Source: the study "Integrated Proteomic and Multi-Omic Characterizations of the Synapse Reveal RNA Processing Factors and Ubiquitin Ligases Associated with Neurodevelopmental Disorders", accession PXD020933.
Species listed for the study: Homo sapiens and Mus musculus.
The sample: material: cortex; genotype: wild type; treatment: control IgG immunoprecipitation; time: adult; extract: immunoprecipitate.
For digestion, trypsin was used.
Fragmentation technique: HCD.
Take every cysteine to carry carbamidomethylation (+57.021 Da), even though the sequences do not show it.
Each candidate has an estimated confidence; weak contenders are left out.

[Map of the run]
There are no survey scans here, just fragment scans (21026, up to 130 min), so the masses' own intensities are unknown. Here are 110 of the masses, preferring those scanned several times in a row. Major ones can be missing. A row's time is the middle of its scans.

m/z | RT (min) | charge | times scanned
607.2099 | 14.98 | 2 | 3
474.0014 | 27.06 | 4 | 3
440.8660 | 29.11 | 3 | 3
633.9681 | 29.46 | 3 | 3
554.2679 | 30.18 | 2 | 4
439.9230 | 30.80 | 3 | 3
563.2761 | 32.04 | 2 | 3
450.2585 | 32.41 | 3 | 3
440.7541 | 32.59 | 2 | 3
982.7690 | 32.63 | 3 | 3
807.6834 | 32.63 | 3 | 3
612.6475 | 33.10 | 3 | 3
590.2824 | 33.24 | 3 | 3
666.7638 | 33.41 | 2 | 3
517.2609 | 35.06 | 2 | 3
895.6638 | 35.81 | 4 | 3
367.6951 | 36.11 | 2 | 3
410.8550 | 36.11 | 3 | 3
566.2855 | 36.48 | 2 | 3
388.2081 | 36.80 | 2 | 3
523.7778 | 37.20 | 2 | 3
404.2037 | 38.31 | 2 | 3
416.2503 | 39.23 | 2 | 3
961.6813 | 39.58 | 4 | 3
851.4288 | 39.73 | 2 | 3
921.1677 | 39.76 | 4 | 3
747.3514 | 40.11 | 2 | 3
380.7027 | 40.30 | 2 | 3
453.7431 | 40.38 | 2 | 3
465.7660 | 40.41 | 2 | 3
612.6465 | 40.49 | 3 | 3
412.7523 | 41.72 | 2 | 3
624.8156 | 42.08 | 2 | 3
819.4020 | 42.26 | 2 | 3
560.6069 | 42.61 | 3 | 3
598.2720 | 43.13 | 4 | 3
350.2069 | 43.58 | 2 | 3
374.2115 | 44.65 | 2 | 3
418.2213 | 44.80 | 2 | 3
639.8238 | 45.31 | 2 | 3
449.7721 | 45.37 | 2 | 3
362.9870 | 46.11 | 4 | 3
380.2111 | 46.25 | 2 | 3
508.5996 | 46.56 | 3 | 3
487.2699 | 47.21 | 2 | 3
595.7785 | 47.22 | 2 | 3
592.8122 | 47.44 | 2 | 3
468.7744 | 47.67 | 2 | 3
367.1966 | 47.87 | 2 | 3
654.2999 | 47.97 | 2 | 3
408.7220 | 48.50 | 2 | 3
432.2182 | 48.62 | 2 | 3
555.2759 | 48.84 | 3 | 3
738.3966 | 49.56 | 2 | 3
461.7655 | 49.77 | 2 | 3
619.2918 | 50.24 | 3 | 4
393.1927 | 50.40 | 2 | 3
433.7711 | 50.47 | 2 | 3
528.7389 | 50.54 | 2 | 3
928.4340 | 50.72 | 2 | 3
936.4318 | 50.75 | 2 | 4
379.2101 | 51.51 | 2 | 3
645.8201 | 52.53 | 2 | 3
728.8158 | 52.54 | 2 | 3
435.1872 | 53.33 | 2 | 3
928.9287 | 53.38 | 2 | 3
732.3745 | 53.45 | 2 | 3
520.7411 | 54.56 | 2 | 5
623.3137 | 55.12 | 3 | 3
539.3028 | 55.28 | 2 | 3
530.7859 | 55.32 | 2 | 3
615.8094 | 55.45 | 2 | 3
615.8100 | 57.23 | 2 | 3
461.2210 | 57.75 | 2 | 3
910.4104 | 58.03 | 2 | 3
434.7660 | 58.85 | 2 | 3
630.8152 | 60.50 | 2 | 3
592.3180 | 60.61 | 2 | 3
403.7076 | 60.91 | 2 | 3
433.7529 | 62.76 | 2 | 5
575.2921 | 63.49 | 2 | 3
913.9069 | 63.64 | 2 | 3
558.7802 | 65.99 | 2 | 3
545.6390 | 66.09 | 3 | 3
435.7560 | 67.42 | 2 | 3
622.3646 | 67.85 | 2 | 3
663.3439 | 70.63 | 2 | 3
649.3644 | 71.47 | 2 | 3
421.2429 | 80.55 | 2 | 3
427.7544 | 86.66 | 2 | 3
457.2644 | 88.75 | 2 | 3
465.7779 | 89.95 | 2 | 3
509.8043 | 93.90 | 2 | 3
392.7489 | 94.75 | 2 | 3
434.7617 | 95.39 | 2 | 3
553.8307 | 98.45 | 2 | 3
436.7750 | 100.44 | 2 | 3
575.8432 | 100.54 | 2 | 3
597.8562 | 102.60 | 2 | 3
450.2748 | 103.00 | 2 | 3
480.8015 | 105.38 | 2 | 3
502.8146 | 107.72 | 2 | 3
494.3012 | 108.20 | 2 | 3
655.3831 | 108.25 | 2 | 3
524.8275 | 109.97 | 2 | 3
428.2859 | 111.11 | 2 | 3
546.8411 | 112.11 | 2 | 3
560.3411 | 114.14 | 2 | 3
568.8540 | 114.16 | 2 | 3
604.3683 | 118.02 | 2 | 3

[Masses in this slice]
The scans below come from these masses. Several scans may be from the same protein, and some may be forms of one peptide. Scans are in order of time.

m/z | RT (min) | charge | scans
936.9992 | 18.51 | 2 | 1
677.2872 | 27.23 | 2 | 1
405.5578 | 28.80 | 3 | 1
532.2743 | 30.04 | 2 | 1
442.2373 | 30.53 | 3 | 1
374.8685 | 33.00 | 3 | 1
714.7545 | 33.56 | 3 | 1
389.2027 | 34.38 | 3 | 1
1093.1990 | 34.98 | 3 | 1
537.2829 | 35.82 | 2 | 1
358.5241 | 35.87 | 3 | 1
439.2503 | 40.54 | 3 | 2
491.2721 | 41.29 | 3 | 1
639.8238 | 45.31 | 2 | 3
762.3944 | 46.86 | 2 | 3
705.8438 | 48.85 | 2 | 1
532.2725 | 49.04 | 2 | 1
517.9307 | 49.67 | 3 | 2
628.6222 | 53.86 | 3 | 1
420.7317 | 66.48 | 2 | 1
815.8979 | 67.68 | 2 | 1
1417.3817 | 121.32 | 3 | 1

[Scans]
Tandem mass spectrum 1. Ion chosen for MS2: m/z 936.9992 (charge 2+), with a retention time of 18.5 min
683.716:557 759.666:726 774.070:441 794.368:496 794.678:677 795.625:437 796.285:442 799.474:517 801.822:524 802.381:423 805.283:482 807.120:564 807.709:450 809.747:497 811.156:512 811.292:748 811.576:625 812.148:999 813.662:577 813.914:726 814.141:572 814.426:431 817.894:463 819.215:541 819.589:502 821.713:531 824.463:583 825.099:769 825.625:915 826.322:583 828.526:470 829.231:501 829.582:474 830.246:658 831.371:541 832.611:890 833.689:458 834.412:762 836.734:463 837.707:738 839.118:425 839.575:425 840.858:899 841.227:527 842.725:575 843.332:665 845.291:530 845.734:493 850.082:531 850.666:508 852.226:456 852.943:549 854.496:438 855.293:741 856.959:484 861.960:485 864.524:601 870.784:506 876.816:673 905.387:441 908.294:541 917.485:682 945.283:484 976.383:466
Top hit: no confident match

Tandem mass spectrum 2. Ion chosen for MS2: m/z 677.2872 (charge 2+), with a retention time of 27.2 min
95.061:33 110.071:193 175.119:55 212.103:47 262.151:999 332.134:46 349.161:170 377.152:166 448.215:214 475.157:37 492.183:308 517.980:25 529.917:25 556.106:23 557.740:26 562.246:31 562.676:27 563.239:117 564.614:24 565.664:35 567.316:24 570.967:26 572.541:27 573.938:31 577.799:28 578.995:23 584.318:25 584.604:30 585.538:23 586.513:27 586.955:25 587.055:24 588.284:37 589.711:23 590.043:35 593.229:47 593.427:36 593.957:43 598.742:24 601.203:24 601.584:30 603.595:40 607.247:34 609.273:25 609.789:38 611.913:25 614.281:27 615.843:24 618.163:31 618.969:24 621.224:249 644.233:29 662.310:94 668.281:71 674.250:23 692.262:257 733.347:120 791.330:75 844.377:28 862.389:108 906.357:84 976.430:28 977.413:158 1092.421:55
Top hit: no confident match

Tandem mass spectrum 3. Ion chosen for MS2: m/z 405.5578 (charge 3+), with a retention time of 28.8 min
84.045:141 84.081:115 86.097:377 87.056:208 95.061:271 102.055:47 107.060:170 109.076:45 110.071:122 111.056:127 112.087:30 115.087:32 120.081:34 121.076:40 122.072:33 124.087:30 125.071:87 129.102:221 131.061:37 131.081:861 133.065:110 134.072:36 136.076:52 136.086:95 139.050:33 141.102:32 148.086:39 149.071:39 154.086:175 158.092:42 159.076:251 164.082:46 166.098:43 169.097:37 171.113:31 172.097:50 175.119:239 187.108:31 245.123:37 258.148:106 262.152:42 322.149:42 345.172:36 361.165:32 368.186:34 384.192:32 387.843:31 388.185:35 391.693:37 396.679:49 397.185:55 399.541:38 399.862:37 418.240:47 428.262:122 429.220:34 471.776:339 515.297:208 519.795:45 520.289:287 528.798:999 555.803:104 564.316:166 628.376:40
Top hit: SANSARLPGVSR
Confidence in the match: high
Not ruled out: n/a
Matched peaks: 528.80 is y10++ | 131.08 is a2 | 86.10 is imm. L/I | 471.78 is y9++ | 520.29 is y10-NH3++ | 159.08 is b2 | 175.12 is y1 | 87.06 is imm. N | 515.30 is y5 | 564.32 is y11++ | 428.26 is y8++ | 258.15 is y5++ | 555.80 is y11-NH3++ | 418.24 is y4 | 519.80 is y10-H2O++ | 262.15 is y2 | 158.09 is y1-NH3 | 628.38 is y6 | 245.12 is a3 | 169.10 is internal VS-H2O | 429.22 is internal NSAR | 187.11 is internal VS | 112.09 is imm. R-NH3

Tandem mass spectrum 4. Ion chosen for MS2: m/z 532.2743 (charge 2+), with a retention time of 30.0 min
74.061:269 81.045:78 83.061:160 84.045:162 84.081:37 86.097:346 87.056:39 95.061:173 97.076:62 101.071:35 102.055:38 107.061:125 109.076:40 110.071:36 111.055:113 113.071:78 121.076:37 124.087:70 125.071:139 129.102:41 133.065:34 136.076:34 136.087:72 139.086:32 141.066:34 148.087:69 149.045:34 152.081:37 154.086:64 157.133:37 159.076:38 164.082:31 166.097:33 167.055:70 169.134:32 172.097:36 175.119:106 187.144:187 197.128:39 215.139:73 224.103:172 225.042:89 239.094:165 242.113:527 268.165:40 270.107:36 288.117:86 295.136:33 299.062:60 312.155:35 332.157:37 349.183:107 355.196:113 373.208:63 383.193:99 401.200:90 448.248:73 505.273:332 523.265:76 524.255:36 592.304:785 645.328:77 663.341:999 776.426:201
Top hit: AST(+27.99)LASGVSSR
Confidence in the match: medium
Not ruled out: (+27.99)-ASTLASGVSSR - very low
The fragments leave the site open.
Matched peaks, taking the likeliest candidate: 663.34 is y7 | 592.30 is y6 | 86.10 is imm. L/I | 505.27 is y5 | 776.43 is y8 | 349.18 is y3 | 175.12 is y1 | 383.19 is b4-H2O | 401.20 is b4 | 288.12 is b3 | 645.33 is y7-H2O | 523.27 is p-H2O++ | 448.25 is y4 | 373.21 is a4 | 159.08 is b2 | 332.16 is y3-NH3 | 270.11 is b3-H2O | 141.07 is b2-H2O

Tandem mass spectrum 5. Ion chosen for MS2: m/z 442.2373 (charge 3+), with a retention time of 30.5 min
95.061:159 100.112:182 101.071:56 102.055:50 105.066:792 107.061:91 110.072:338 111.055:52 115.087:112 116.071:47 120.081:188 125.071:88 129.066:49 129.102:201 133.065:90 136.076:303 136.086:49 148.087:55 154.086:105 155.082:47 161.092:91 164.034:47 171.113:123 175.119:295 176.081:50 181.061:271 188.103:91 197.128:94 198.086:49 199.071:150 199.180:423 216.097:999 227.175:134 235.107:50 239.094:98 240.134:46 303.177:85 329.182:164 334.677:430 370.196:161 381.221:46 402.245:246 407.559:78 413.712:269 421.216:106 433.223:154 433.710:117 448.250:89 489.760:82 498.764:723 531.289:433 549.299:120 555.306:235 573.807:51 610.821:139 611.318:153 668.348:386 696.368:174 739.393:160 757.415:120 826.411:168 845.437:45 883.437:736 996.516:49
Top hit: SQLLGSAHEVQR
Confidence in the match: high
Not ruled out: n/a
Matched peaks: 216.10 is b2 | 883.44 is y8 | 498.76 is y9++ | 531.29 is y4 | 334.68 is y5++ | 199.18 is internal LL-CO | 668.35 is y5 | 110.07 is imm. H | 175.12 is y1 | 413.71 is y7++ | 402.25 is y3 | 555.31 is y10++ | 826.41 is y7 | 329.18 is b3 | 370.20 is y6++ | 611.32 is y11-NH3++ M+1 | 199.07 is b2-NH3 | 610.82 is y11-NH3++ | 227.18 is internal LL | 171.11 is internal LG | 433.71 is y8-NH3++ | 188.10 is a2 | 303.18 is y2 | 489.76 is y9-H2O++ | 101.07 is imm. Q | 102.06 is imm. E | 996.52 is y9 | 198.09 is b2-H2O

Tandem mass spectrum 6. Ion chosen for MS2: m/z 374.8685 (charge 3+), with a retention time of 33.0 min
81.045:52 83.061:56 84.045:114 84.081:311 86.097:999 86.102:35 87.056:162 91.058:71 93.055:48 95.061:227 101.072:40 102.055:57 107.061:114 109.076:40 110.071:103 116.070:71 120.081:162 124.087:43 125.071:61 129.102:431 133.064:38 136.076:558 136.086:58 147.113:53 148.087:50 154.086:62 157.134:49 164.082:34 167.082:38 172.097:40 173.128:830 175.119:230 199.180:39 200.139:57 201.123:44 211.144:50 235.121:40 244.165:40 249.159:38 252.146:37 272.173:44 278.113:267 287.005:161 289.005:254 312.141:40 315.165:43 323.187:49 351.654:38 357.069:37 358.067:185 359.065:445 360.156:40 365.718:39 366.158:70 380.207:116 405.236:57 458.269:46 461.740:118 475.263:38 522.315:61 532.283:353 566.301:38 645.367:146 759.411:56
Top hit: SLYNLGGS(+27.99)KR
Confidence in the match: fairly high
Not ruled out: n/a
Matched peaks: 86.10 is imm. L/I | 173.13 is a2 | 136.08 is imm. Y | 532.28 is y5 | 84.08 is imm. K-NH3 | 278.11 is internal YN | 175.12 is y1 | 87.06 is imm. N | 645.37 is y6 | 461.74 is y8++ | 380.21 is y7++ | 759.41 is y7 | 323.19 is y6++ | 201.12 is b2 | 475.26 is y4

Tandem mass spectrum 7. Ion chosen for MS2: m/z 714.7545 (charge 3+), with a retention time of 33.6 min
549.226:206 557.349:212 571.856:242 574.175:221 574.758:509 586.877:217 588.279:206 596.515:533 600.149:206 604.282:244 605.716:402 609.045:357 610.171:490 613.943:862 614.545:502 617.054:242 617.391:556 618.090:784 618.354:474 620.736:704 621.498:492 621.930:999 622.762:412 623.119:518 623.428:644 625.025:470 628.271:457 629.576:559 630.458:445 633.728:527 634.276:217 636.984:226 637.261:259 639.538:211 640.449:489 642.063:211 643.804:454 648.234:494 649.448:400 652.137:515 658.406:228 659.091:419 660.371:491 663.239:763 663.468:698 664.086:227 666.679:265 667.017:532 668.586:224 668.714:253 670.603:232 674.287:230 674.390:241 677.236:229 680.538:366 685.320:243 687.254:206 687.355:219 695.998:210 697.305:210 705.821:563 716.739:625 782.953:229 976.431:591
Top hit: none found

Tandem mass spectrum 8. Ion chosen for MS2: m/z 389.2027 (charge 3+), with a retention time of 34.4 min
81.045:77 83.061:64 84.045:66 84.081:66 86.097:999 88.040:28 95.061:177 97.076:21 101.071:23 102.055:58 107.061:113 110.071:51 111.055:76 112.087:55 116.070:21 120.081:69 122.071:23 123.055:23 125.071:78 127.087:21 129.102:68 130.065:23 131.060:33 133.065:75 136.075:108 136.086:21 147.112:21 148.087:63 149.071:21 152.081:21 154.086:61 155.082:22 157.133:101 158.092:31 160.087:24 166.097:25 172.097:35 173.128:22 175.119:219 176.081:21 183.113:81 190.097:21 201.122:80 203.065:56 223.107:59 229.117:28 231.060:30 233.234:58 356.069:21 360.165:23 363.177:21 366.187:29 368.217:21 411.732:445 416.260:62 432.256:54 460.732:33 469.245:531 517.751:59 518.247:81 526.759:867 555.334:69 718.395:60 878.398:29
Top hit: LDDSYRLQR
Confidence in the match: high
Not ruled out: n/a
Matched peaks: 86.10 is imm. L/I | 526.76 is y8++ | 469.25 is y7++ | 411.73 is y6++ | 175.12 is y1 | 136.08 is imm. Y | 518.25 is y8-NH3++ | 201.12 is a2 | 555.33 is y4-NH3 | 84.05 is imm. Q-NH3 | 416.26 is y3 | 718.40 is y5-NH3 | 517.75 is y8-H2O++ | 203.07 is internal DS | 112.09 is imm. R-NH3 | 460.73 is y7-NH3++ | 158.09 is y1-NH3 | 231.06 is internal DD | 229.12 is b2 | 88.04 is imm. D | 101.07 is imm. Q | 368.22 is y5++

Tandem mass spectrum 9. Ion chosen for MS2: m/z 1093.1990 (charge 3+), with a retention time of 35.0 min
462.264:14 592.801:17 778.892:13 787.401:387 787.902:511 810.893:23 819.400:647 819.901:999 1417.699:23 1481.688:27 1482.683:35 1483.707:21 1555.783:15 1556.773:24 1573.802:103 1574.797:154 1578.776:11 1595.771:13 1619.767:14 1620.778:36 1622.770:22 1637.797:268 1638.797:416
Top hit: no confident match

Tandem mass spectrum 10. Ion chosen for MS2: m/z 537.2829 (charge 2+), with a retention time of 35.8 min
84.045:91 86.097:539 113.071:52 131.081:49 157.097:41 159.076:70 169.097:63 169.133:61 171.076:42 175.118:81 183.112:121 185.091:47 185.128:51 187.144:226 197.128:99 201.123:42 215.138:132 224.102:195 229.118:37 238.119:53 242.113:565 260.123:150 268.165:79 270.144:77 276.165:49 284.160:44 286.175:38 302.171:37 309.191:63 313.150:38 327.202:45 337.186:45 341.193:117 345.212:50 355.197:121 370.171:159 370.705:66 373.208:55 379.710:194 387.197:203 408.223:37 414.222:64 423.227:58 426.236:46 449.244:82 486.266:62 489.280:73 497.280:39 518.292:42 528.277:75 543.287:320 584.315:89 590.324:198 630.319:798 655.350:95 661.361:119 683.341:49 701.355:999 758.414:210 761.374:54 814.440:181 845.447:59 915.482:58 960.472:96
Top hit: ASTLASGVPS(+27.99)R
Confidence in the match: fairly high
Not ruled out: n/a
Matched peaks: 701.36 is y7 | 630.32 is y6 | 242.11 is b3-H2O | 86.10 is imm. L/I | 543.29 is y5 | 187.14 is internal TL-CO | 387.20 is y3 | 814.44 is y8 | 370.17 is y3-NH3 | 260.12 is b3 | 215.14 is internal TL | 355.20 is b4-H2O | 197.13 is internal VP | 449.24 is y9-H2O++ | 175.12 is y1 | 268.17 is internal TLA-H2O | 528.28 is p-H2O++ | 159.08 is b2 | 486.27 is y4 | 169.13 is internal VP-CO | 915.48 is y9 | 373.21 is b4 | 185.13 is internal LA | 345.21 is a4 | 683.34 is y7-H2O | 131.08 is a2 | 426.24 is b5-H2O | 284.16 is internal STL-H2O | 157.10 is internal GV | 286.18 is internal TLA | 302.17 is internal STL

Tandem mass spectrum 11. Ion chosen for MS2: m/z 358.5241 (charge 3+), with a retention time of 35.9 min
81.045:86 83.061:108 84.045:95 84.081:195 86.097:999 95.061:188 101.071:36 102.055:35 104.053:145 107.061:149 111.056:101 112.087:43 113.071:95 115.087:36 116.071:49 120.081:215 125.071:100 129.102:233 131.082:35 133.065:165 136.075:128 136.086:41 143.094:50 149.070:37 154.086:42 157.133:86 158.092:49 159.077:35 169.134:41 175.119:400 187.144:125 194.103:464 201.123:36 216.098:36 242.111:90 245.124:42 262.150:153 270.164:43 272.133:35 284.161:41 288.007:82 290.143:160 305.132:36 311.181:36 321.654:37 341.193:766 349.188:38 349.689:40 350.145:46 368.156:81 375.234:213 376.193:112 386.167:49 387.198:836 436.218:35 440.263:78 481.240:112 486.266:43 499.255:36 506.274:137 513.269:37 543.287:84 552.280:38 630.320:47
Same neutral mass as scan 10, in a different charge state and at about the same time. The peaks in common include scan 10's b2, y1, y3, y4, y5 and y6.
Top hit: ASTLASGVPS(+27.99)R
Confidence in the match: medium
Not ruled out: n/a
Matched peaks: 86.10 is imm. L/I | 387.20 is y3 | 194.10 is y3++ | 175.12 is y1 | 290.14 is y2 | 242.11 is b3-H2O | 543.29 is y5 | 158.09 is y1-NH3 | 630.32 is y6 | 486.27 is y4 | 112.09 is imm. R-NH3 | 513.27 is b6-H2O | 216.10 is internal ASG | 159.08 is b2 | 272.13 is y2-H2O | 131.08 is a2

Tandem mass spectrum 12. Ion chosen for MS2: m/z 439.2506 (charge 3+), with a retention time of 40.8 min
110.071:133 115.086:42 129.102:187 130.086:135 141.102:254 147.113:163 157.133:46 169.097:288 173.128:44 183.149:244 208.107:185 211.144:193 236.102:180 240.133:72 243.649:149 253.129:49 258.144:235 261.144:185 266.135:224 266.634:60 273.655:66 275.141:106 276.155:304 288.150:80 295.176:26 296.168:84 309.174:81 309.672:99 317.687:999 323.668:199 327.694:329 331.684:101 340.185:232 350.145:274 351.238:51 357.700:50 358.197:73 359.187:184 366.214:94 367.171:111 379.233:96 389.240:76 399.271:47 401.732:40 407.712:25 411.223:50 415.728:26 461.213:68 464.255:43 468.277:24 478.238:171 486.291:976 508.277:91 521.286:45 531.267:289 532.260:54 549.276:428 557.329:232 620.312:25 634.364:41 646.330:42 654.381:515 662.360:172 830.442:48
Top hit: KSQDSRKPLQ(+0.98)K
Confidence in the match: low
Not ruled out: n/a
Matched peaks: 486.29 is y4 | 276.16 is y2 | 258.14 is y2-H2O | 129.10 is y1-H2O | 147.11 is y1 | 243.65 is y4++ | 130.09 is y1-NH3 | 389.24 is y3 | 830.44 is b7 | 464.26 is b8++ | 415.73 is b7++ | 468.28 is y4-H2O

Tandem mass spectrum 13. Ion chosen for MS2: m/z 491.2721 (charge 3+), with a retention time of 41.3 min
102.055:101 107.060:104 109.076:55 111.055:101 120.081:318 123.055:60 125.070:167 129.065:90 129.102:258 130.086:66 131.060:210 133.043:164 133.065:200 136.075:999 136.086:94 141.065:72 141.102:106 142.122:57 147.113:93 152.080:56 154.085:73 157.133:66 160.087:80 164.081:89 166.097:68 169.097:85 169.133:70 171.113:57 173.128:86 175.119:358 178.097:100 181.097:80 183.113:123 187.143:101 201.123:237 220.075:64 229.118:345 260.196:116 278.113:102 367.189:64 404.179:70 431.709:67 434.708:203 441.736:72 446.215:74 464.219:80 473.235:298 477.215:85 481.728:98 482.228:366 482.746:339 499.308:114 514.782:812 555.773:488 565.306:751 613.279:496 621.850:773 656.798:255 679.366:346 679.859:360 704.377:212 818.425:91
Top hit: LDLTGSGGTAVPARR via the M+1 peak
Confidence in the match: fairly high
Not ruled out: n/a
Matched peaks: 514.78 is y11++ | 621.85 is y13++ | 565.31 is y12++ | 175.12 is y1 | 679.37 is y14++ | 229.12 is b2 | 201.12 is a2 | 499.31 is y4

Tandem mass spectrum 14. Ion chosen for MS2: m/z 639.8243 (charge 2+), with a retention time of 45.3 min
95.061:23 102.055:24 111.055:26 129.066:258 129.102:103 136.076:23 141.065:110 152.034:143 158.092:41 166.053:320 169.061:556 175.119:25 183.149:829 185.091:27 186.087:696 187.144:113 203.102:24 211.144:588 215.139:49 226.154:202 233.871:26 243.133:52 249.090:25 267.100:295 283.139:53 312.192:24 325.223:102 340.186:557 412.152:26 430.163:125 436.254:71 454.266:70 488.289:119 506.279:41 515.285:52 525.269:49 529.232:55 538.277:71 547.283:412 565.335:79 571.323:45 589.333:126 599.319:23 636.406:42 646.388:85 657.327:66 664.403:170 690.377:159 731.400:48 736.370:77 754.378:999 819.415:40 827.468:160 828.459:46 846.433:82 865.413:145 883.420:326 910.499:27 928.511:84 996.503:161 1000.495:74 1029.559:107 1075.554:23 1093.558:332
Top hit: GQPLEPKVYTM(+15.99)
Confidence in the match: high
Not ruled out: n/a
Matched peaks: 754.38 is y6 | 183.15 is internal PL-CO | 186.09 is b2 | 211.14 is internal PL | 340.19 is internal PLE | 169.06 is b2-NH3 | 547.28 is y9++ | 1093.56 is y9 | 883.42 is y7 | 166.05 is y1 | 267.10 is y2 | 226.15 is internal PK | 664.40 is internal PLEPKV | 996.50 is y8 | 690.38 is y6-CH4SO | 865.41 is y7-H2O | 589.33 is internal PKVYT | 430.16 is y3 | 488.29 is internal PKVY | 1029.56 is y9-CH4SO | 325.22 is internal PKV | 565.34 is internal PLEPK | 736.37 is y6-H2O | 538.28 is y9-H2O++ | 454.27 is internal EPKV | 657.33 is y5 | 529.23 is y4 | 283.14 is b3 | 515.29 is y9-CH4SO++ | 243.13 is internal LE | 215.14 is internal LE-CO | 525.27 is b5 | 158.09 is a2 | 412.15 is y3-H2O | 249.09 is y2-H2O | 203.10 is y2-CH4SO | 102.06 is imm. E | 136.08 is imm. Y | 1075.55 is y9-H2O

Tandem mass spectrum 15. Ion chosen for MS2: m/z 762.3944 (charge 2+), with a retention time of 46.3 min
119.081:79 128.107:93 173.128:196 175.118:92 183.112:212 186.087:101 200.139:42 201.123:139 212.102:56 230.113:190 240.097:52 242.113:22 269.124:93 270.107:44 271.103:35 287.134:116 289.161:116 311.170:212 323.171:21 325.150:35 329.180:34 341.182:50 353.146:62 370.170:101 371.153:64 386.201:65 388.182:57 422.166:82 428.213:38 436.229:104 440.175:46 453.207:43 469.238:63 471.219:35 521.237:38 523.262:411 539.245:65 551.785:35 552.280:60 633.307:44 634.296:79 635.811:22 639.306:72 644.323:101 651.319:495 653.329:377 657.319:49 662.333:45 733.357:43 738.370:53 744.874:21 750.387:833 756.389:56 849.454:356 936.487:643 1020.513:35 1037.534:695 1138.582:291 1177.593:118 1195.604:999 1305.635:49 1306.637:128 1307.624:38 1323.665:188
Top hit: VTQGTTSVVQSFNR
Confidence in the match: high
Not ruled out: n/a
Matched peaks: 1195.60 is y11 | 750.39 is y6 | 1037.53 is y9 | 936.49 is y8 | 651.32 is y5 | 523.26 is y4 | 653.33 is y12-H2O++ | 849.45 is y7 | 1138.58 is y10 | 183.11 is b2-H2O | 311.17 is b3-H2O | 173.13 is a2 | 230.11 is internal TQ | 1323.67 is y12 | 201.12 is b2 | 1306.64 is y12-NH3 | 1177.59 is y11-H2O | 287.13 is internal TQG | 289.16 is y2 | 436.23 is y3 | 186.09 is internal QG | 269.12 is internal TQG-H2O | 175.12 is y1 | 634.30 is y5-NH3 | 386.20 is b4 | 469.24 is b5-H2O | 388.18 is internal TQGT | 212.10 is internal TQ-H2O | 756.39 is b8-H2O | 657.32 is b7-H2O | 662.33 is y12++ | 633.31 is y5-H2O | 733.36 is y6-NH3 | 1020.51 is y9-NH3 | 329.18 is b3

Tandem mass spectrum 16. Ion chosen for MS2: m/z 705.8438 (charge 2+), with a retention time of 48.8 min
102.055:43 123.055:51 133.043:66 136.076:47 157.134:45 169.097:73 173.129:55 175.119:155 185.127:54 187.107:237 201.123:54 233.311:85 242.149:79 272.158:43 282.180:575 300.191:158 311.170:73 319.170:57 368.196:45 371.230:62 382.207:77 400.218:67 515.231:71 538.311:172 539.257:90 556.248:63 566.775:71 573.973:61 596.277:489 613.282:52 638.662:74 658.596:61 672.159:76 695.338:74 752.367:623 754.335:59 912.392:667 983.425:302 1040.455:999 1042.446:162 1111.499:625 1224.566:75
Top hit: VSLAGACGVGGYGSR
Confidence in the match: high
Not ruled out: n/a
Matched peaks: 1040.46 is y11 | 912.39 is y9 | 1111.50 is y12 | 752.37 is y8 | 282.18 is b3-H2O | 596.28 is y6 | 983.43 is y10 | 187.11 is b2 | 300.19 is b3 | 175.12 is y1 | 539.26 is y5 | 242.15 is internal LAG | 1224.57 is y13 | 695.34 is y7 | 169.10 is b2-H2O | 133.04 is imm. C(cam) | 556.25 is y12++ | 371.23 is b4 | 319.17 is y3 | 173.13 is internal SL-CO | 201.12 is internal SL | 185.13 is internal LA | 136.08 is imm. Y | 157.13 is internal LA-CO | 272.16 is internal SLA

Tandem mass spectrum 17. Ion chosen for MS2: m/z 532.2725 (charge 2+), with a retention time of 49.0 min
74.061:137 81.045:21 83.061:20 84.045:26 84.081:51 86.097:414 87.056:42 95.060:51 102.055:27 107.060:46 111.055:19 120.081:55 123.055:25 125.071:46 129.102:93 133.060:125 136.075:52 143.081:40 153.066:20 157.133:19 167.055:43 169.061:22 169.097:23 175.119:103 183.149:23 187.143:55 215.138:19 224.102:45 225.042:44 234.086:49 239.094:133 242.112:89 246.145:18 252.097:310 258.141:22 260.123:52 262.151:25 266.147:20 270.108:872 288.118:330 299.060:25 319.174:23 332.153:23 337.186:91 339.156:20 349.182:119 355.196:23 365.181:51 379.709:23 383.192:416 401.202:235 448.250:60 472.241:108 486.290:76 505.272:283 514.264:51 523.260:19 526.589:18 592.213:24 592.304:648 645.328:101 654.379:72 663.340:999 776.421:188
Top hit: (+27.99)-ASTLASGVSSR
Confidence in the match: medium
Not ruled out: AS(+27.99)TLASGVSSR - very low
The fragments leave the site open.
Matched peaks, taking the likeliest candidate: 663.34 is y7 | 270.11 is b3-H2O | 592.30 is y6 | 383.19 is b4-H2O | 86.10 is imm. L/I | 288.12 is b3 | 505.27 is y5 | 401.20 is b4 | 776.42 is y8 | 74.06 is imm. T | 349.18 is y3 | 472.24 is b5 | 175.12 is y1 | 645.33 is y7-H2O | 448.25 is y4 | 187.14 is internal TL-CO | 260.12 is a3 | 262.15 is y2 | 332.15 is y3-NH3 | 379.71 is y8-H2O++ | 169.06 is b2-H2O | 215.14 is internal TL

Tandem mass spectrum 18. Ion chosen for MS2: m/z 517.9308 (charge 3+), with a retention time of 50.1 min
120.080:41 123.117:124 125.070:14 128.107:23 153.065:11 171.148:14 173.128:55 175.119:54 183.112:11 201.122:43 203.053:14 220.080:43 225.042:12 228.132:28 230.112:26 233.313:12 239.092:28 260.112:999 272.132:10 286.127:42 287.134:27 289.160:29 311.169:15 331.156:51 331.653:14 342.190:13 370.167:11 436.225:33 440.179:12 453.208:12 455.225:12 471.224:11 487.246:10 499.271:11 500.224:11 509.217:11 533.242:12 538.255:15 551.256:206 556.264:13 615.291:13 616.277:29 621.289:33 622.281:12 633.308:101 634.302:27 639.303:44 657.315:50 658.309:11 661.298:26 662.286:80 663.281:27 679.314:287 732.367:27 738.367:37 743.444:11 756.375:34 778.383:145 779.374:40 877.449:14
Compared with scan 15, this peptide measures about 28.00 Da heavier. Recurring here: scan 15's b2, y1, y2 and y3. Shifted by that mass: scan 15's y4 to 551.26, y5 to 679.31, y6 to 778.38, y7 to 877.45.
Top hit: VTQGTTSVVQS(+27.99)FNR
Confidence in the match: fairly high
Not ruled out: n/a
Matched peaks: 679.31 is y5 | 551.26 is y4 | 778.38 is y6 | 662.29 is y5-NH3 | 173.13 is a2 | 175.12 is y1 | 331.16 is y5-H2O++ | 657.32 is b7-H2O | 201.12 is b2 | 120.08 is imm. F | 756.38 is b8-H2O | 436.23 is y3 | 289.16 is y2 | 287.13 is internal TQG | 661.30 is y5-H2O | 311.17 is b3-H2O | 331.65 is y5-NH3++ | 877.45 is y7 | 533.24 is y4-H2O | 183.11 is b2-H2O | 658.31 is b7-NH3 | 487.25 is b5 | 272.13 is y2-NH3

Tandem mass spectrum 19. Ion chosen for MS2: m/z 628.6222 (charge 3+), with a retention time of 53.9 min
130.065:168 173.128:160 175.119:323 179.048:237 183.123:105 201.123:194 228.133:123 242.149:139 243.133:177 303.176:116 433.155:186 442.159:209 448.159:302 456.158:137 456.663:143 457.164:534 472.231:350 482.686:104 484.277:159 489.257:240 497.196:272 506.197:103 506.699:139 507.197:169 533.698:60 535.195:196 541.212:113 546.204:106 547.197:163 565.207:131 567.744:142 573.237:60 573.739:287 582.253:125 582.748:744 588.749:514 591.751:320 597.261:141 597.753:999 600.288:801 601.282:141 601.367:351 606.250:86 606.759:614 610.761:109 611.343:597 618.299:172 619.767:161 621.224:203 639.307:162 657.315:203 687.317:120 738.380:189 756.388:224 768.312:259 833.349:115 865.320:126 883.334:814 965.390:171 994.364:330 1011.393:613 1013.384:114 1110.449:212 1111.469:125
Top hit: VTQGTTSVVQS(+27.99)FNRGDC
Confidence in the match: low
Not ruled out: n/a
Matched peaks: 883.33 is y7 | 1011.39 is y8 | 994.36 is y8-NH3 | 497.20 is y8-H2O++ | 768.31 is y6 | 179.05 is y1 | 756.39 is b8-H2O | 657.32 is b7-H2O | 201.12 is b2 | 507.20 is y4 | 173.13 is a2 | 865.32 is y7-H2O | 506.20 is y8++

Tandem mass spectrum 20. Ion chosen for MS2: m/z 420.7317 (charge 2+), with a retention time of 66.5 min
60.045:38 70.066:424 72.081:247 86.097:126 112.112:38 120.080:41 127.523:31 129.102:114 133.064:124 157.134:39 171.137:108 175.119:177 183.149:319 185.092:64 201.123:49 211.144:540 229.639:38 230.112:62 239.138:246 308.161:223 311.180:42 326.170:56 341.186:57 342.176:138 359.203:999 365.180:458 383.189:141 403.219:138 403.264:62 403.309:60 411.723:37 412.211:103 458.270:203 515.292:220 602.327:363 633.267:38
Top hit: (+27.99)-LPSGPSVR
Confidence in the match: fairly high
Not ruled out: n/a
Matched peaks: 211.14 is a2 | 365.18 is b4-H2O | 70.07 is imm. P | 602.33 is y6 | 72.08 is imm. V | 239.14 is b2 | 308.16 is b3-H2O | 515.29 is y5 | 458.27 is y4 | 175.12 is y1 | 383.19 is b4 | 86.10 is imm. L/I | 185.09 is internal PS | 341.19 is y7-H2O++ | 326.17 is b3 | 229.64 is y4++ | 60.05 is imm. S | 411.72 is p-H2O++

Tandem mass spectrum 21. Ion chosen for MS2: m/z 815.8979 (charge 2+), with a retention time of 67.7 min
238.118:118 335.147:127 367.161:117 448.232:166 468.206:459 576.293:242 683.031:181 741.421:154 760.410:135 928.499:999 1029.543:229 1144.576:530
Top hit: SGPDVETPSAIQICR via the M+1 peak
Confidence in the match: medium
Not ruled out: n/a
Matched peaks: 576.29 is y4 | 448.23 is y3 | 760.41 is y6 | 335.15 is y2

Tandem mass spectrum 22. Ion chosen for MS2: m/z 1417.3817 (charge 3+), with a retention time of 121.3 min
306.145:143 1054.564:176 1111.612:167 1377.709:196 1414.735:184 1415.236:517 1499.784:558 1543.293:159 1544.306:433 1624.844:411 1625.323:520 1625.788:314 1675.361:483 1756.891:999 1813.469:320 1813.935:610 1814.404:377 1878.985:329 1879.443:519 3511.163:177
Top hit: YAAWMIYTYSGLFCVTVNPYKWLPVYKPEVVTAYR via the M+1 peak
Confidence in the match: low
Not ruled out: n/a
Matched peaks: 1813.94 is y30++ | 1625.32 is y27++ | 1879.44 is y31++ | 1415.24 is y23++ | 306.15 is b3

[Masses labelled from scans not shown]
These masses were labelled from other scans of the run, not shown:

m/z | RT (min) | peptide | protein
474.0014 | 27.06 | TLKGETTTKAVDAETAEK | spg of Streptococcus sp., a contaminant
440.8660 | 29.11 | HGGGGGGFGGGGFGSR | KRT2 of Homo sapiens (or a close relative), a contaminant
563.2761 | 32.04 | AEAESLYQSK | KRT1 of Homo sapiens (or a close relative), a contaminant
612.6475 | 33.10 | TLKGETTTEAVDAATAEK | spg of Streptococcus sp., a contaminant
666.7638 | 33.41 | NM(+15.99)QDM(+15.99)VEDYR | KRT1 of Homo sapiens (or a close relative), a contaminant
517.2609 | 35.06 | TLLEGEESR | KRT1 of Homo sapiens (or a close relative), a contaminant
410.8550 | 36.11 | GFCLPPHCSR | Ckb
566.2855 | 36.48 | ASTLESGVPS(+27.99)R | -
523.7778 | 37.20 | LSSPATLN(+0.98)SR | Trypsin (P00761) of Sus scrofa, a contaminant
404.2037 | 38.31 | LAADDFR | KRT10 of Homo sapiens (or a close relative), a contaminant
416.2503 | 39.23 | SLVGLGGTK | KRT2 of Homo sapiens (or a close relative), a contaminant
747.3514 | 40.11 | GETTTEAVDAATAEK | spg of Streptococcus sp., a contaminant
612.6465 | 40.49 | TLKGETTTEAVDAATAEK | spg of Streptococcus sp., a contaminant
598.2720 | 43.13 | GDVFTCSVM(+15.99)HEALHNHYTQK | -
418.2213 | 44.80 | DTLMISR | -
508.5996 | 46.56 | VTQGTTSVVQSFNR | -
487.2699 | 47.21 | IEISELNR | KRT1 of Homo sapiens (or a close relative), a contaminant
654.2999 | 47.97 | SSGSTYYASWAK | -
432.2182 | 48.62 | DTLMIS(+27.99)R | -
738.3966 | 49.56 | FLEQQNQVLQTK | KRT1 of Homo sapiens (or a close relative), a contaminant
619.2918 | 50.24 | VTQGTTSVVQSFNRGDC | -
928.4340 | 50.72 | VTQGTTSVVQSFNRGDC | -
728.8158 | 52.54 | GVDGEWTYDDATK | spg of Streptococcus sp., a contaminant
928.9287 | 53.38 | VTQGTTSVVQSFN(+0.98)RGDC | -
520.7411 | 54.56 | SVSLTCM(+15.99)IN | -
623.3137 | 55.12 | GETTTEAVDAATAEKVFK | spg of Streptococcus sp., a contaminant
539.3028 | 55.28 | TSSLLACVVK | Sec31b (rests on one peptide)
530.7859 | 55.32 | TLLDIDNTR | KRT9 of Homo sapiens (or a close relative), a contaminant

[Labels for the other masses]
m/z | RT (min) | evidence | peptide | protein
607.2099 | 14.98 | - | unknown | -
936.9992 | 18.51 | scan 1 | unknown | -
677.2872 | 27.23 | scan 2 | unknown | -
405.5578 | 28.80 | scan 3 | SANSARLPGVSR | KRT6A of Homo sapiens (or a close relative), a contaminant
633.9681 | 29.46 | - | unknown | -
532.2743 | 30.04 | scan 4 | AST(+27.99)LASGVSSR (site uncertain) | -
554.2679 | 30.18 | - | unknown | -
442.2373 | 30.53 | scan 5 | SQLLGSAHEVQR | Sptan1
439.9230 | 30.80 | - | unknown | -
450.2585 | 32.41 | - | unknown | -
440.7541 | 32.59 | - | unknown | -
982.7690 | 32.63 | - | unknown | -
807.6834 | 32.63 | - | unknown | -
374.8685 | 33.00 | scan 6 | SLYNLGGS(+27.99)KR | KRT5 of Homo sapiens (or a close relative), a contaminant
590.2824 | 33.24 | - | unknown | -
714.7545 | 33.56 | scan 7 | unknown | -
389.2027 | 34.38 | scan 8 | LDDSYRLQR | Sptan1
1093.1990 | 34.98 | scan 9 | unknown | -
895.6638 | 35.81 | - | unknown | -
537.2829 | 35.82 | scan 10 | ASTLASGVPS(+27.99)R | -
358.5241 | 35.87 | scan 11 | ASTLASGVPS(+27.99)R (uncertain) | -
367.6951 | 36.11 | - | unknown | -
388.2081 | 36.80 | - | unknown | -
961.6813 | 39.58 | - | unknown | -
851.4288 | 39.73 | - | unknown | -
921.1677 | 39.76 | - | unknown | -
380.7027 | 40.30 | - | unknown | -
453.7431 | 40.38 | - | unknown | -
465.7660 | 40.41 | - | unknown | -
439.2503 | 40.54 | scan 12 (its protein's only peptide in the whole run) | KSQDSRKPLQ(+0.98)K (only a guess) | EEF1D, if the peptide is right (rests on one peptide)
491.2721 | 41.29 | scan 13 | LDLTGSGGTAVPARR via the M+1 peak | -
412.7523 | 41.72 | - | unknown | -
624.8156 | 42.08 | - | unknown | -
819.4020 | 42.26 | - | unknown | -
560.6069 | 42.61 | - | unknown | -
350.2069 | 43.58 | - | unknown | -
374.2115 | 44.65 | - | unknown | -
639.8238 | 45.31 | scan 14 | GQPLEPKVYTM(+15.99) | -
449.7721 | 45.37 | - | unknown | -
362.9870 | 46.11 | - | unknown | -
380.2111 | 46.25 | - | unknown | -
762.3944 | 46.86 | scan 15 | VTQGTTSVVQSFNR | -
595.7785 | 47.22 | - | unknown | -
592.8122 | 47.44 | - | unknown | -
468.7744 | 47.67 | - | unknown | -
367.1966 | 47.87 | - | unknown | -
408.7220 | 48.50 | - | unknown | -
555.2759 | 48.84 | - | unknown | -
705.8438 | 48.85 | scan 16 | VSLAGACGVGGYGSR | KRT5 of Homo sapiens (or a close relative), a contaminant
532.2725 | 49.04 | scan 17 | (+27.99)-ASTLASGVSSR (site uncertain) | -
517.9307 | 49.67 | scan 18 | VTQGTTSVVQS(+27.99)FNR | -
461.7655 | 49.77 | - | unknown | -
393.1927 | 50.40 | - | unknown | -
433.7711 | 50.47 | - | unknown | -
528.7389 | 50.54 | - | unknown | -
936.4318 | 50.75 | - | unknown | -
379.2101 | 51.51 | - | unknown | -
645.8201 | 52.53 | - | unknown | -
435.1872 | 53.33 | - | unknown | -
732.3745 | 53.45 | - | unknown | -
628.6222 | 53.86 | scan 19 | VTQGTTSVVQS(+27.99)FNRGDC (only a guess) | -
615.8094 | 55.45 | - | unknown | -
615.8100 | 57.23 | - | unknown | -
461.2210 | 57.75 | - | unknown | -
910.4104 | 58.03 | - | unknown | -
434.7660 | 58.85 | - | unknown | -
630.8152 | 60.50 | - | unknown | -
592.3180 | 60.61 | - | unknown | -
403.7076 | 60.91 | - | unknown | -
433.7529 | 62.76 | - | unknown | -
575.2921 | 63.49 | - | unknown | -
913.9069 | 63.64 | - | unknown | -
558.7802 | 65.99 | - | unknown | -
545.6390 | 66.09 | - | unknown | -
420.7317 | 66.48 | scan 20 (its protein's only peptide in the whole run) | (+27.99)-LPSGPSVR | NDUFC1 (rests on one peptide)
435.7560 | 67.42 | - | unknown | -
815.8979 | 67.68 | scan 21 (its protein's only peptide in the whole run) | SGPDVETPSAIQICR via the M+1 peak (uncertain) | ACOT7 (or a close relative), if the peptide is right (rests on one peptide)
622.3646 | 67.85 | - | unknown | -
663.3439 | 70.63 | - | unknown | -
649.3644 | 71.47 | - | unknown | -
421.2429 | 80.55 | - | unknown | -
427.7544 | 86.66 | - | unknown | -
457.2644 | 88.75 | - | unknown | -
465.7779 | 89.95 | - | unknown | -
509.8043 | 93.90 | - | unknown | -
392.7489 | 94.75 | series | probably a PEG-type polymer or detergent, one of a series with steps of C2H4O | -
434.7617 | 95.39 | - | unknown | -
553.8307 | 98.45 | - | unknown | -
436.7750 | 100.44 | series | probably a PEG-type polymer or detergent, one of a series with steps of C2H4O | -
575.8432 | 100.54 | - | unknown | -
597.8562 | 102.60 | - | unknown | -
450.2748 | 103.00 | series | probably a PEG-type polymer or detergent, one of a series with steps of C2H4O | -
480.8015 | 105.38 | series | probably a PEG-type polymer or detergent, one of a series with steps of C2H4O | -
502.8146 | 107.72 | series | probably a PEG-type polymer or detergent, one of a series with steps of C2H4O | -
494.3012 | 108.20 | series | probably a PEG-type polymer or detergent, one of a series with steps of C2H4O | -
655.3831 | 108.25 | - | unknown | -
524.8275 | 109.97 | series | probably a PEG-type polymer or detergent, one of a series with steps of C2H4O | -
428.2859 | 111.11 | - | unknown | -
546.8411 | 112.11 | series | probably a PEG-type polymer or detergent, one of a series with steps of C2H4O | -
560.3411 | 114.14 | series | probably a PEG-type polymer or detergent, one of a series with steps of C2H4O | -
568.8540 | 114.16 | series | probably a PEG-type polymer or detergent, one of a series with steps of C2H4O | -
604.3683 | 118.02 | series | probably a PEG-type polymer or detergent, one of a series with steps of C2H4O | -
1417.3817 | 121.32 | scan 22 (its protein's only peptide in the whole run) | YAAWMIYTYSGLFCVTVNPYKWLPVYKPEVVTAYR via the M+1 peak (uncertain) | MYH2, if the peptide is right (rests on one peptide)

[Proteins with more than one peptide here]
- Scans 5 and 8: 2 peptides of Spectrin alpha chain, non-erythrocytic 1 (Sptan1, P16546, Mus musculus). These scans cover residues 357-365 and 1226-1237 of its 2472 residues.
- Scans 6 and 16: 2 peptides of Keratin, type II cytoskeletal 5 (KRT5, P13647, Homo sapiens), a common contaminant. These scans cover residues 49-73 of its 590 residues.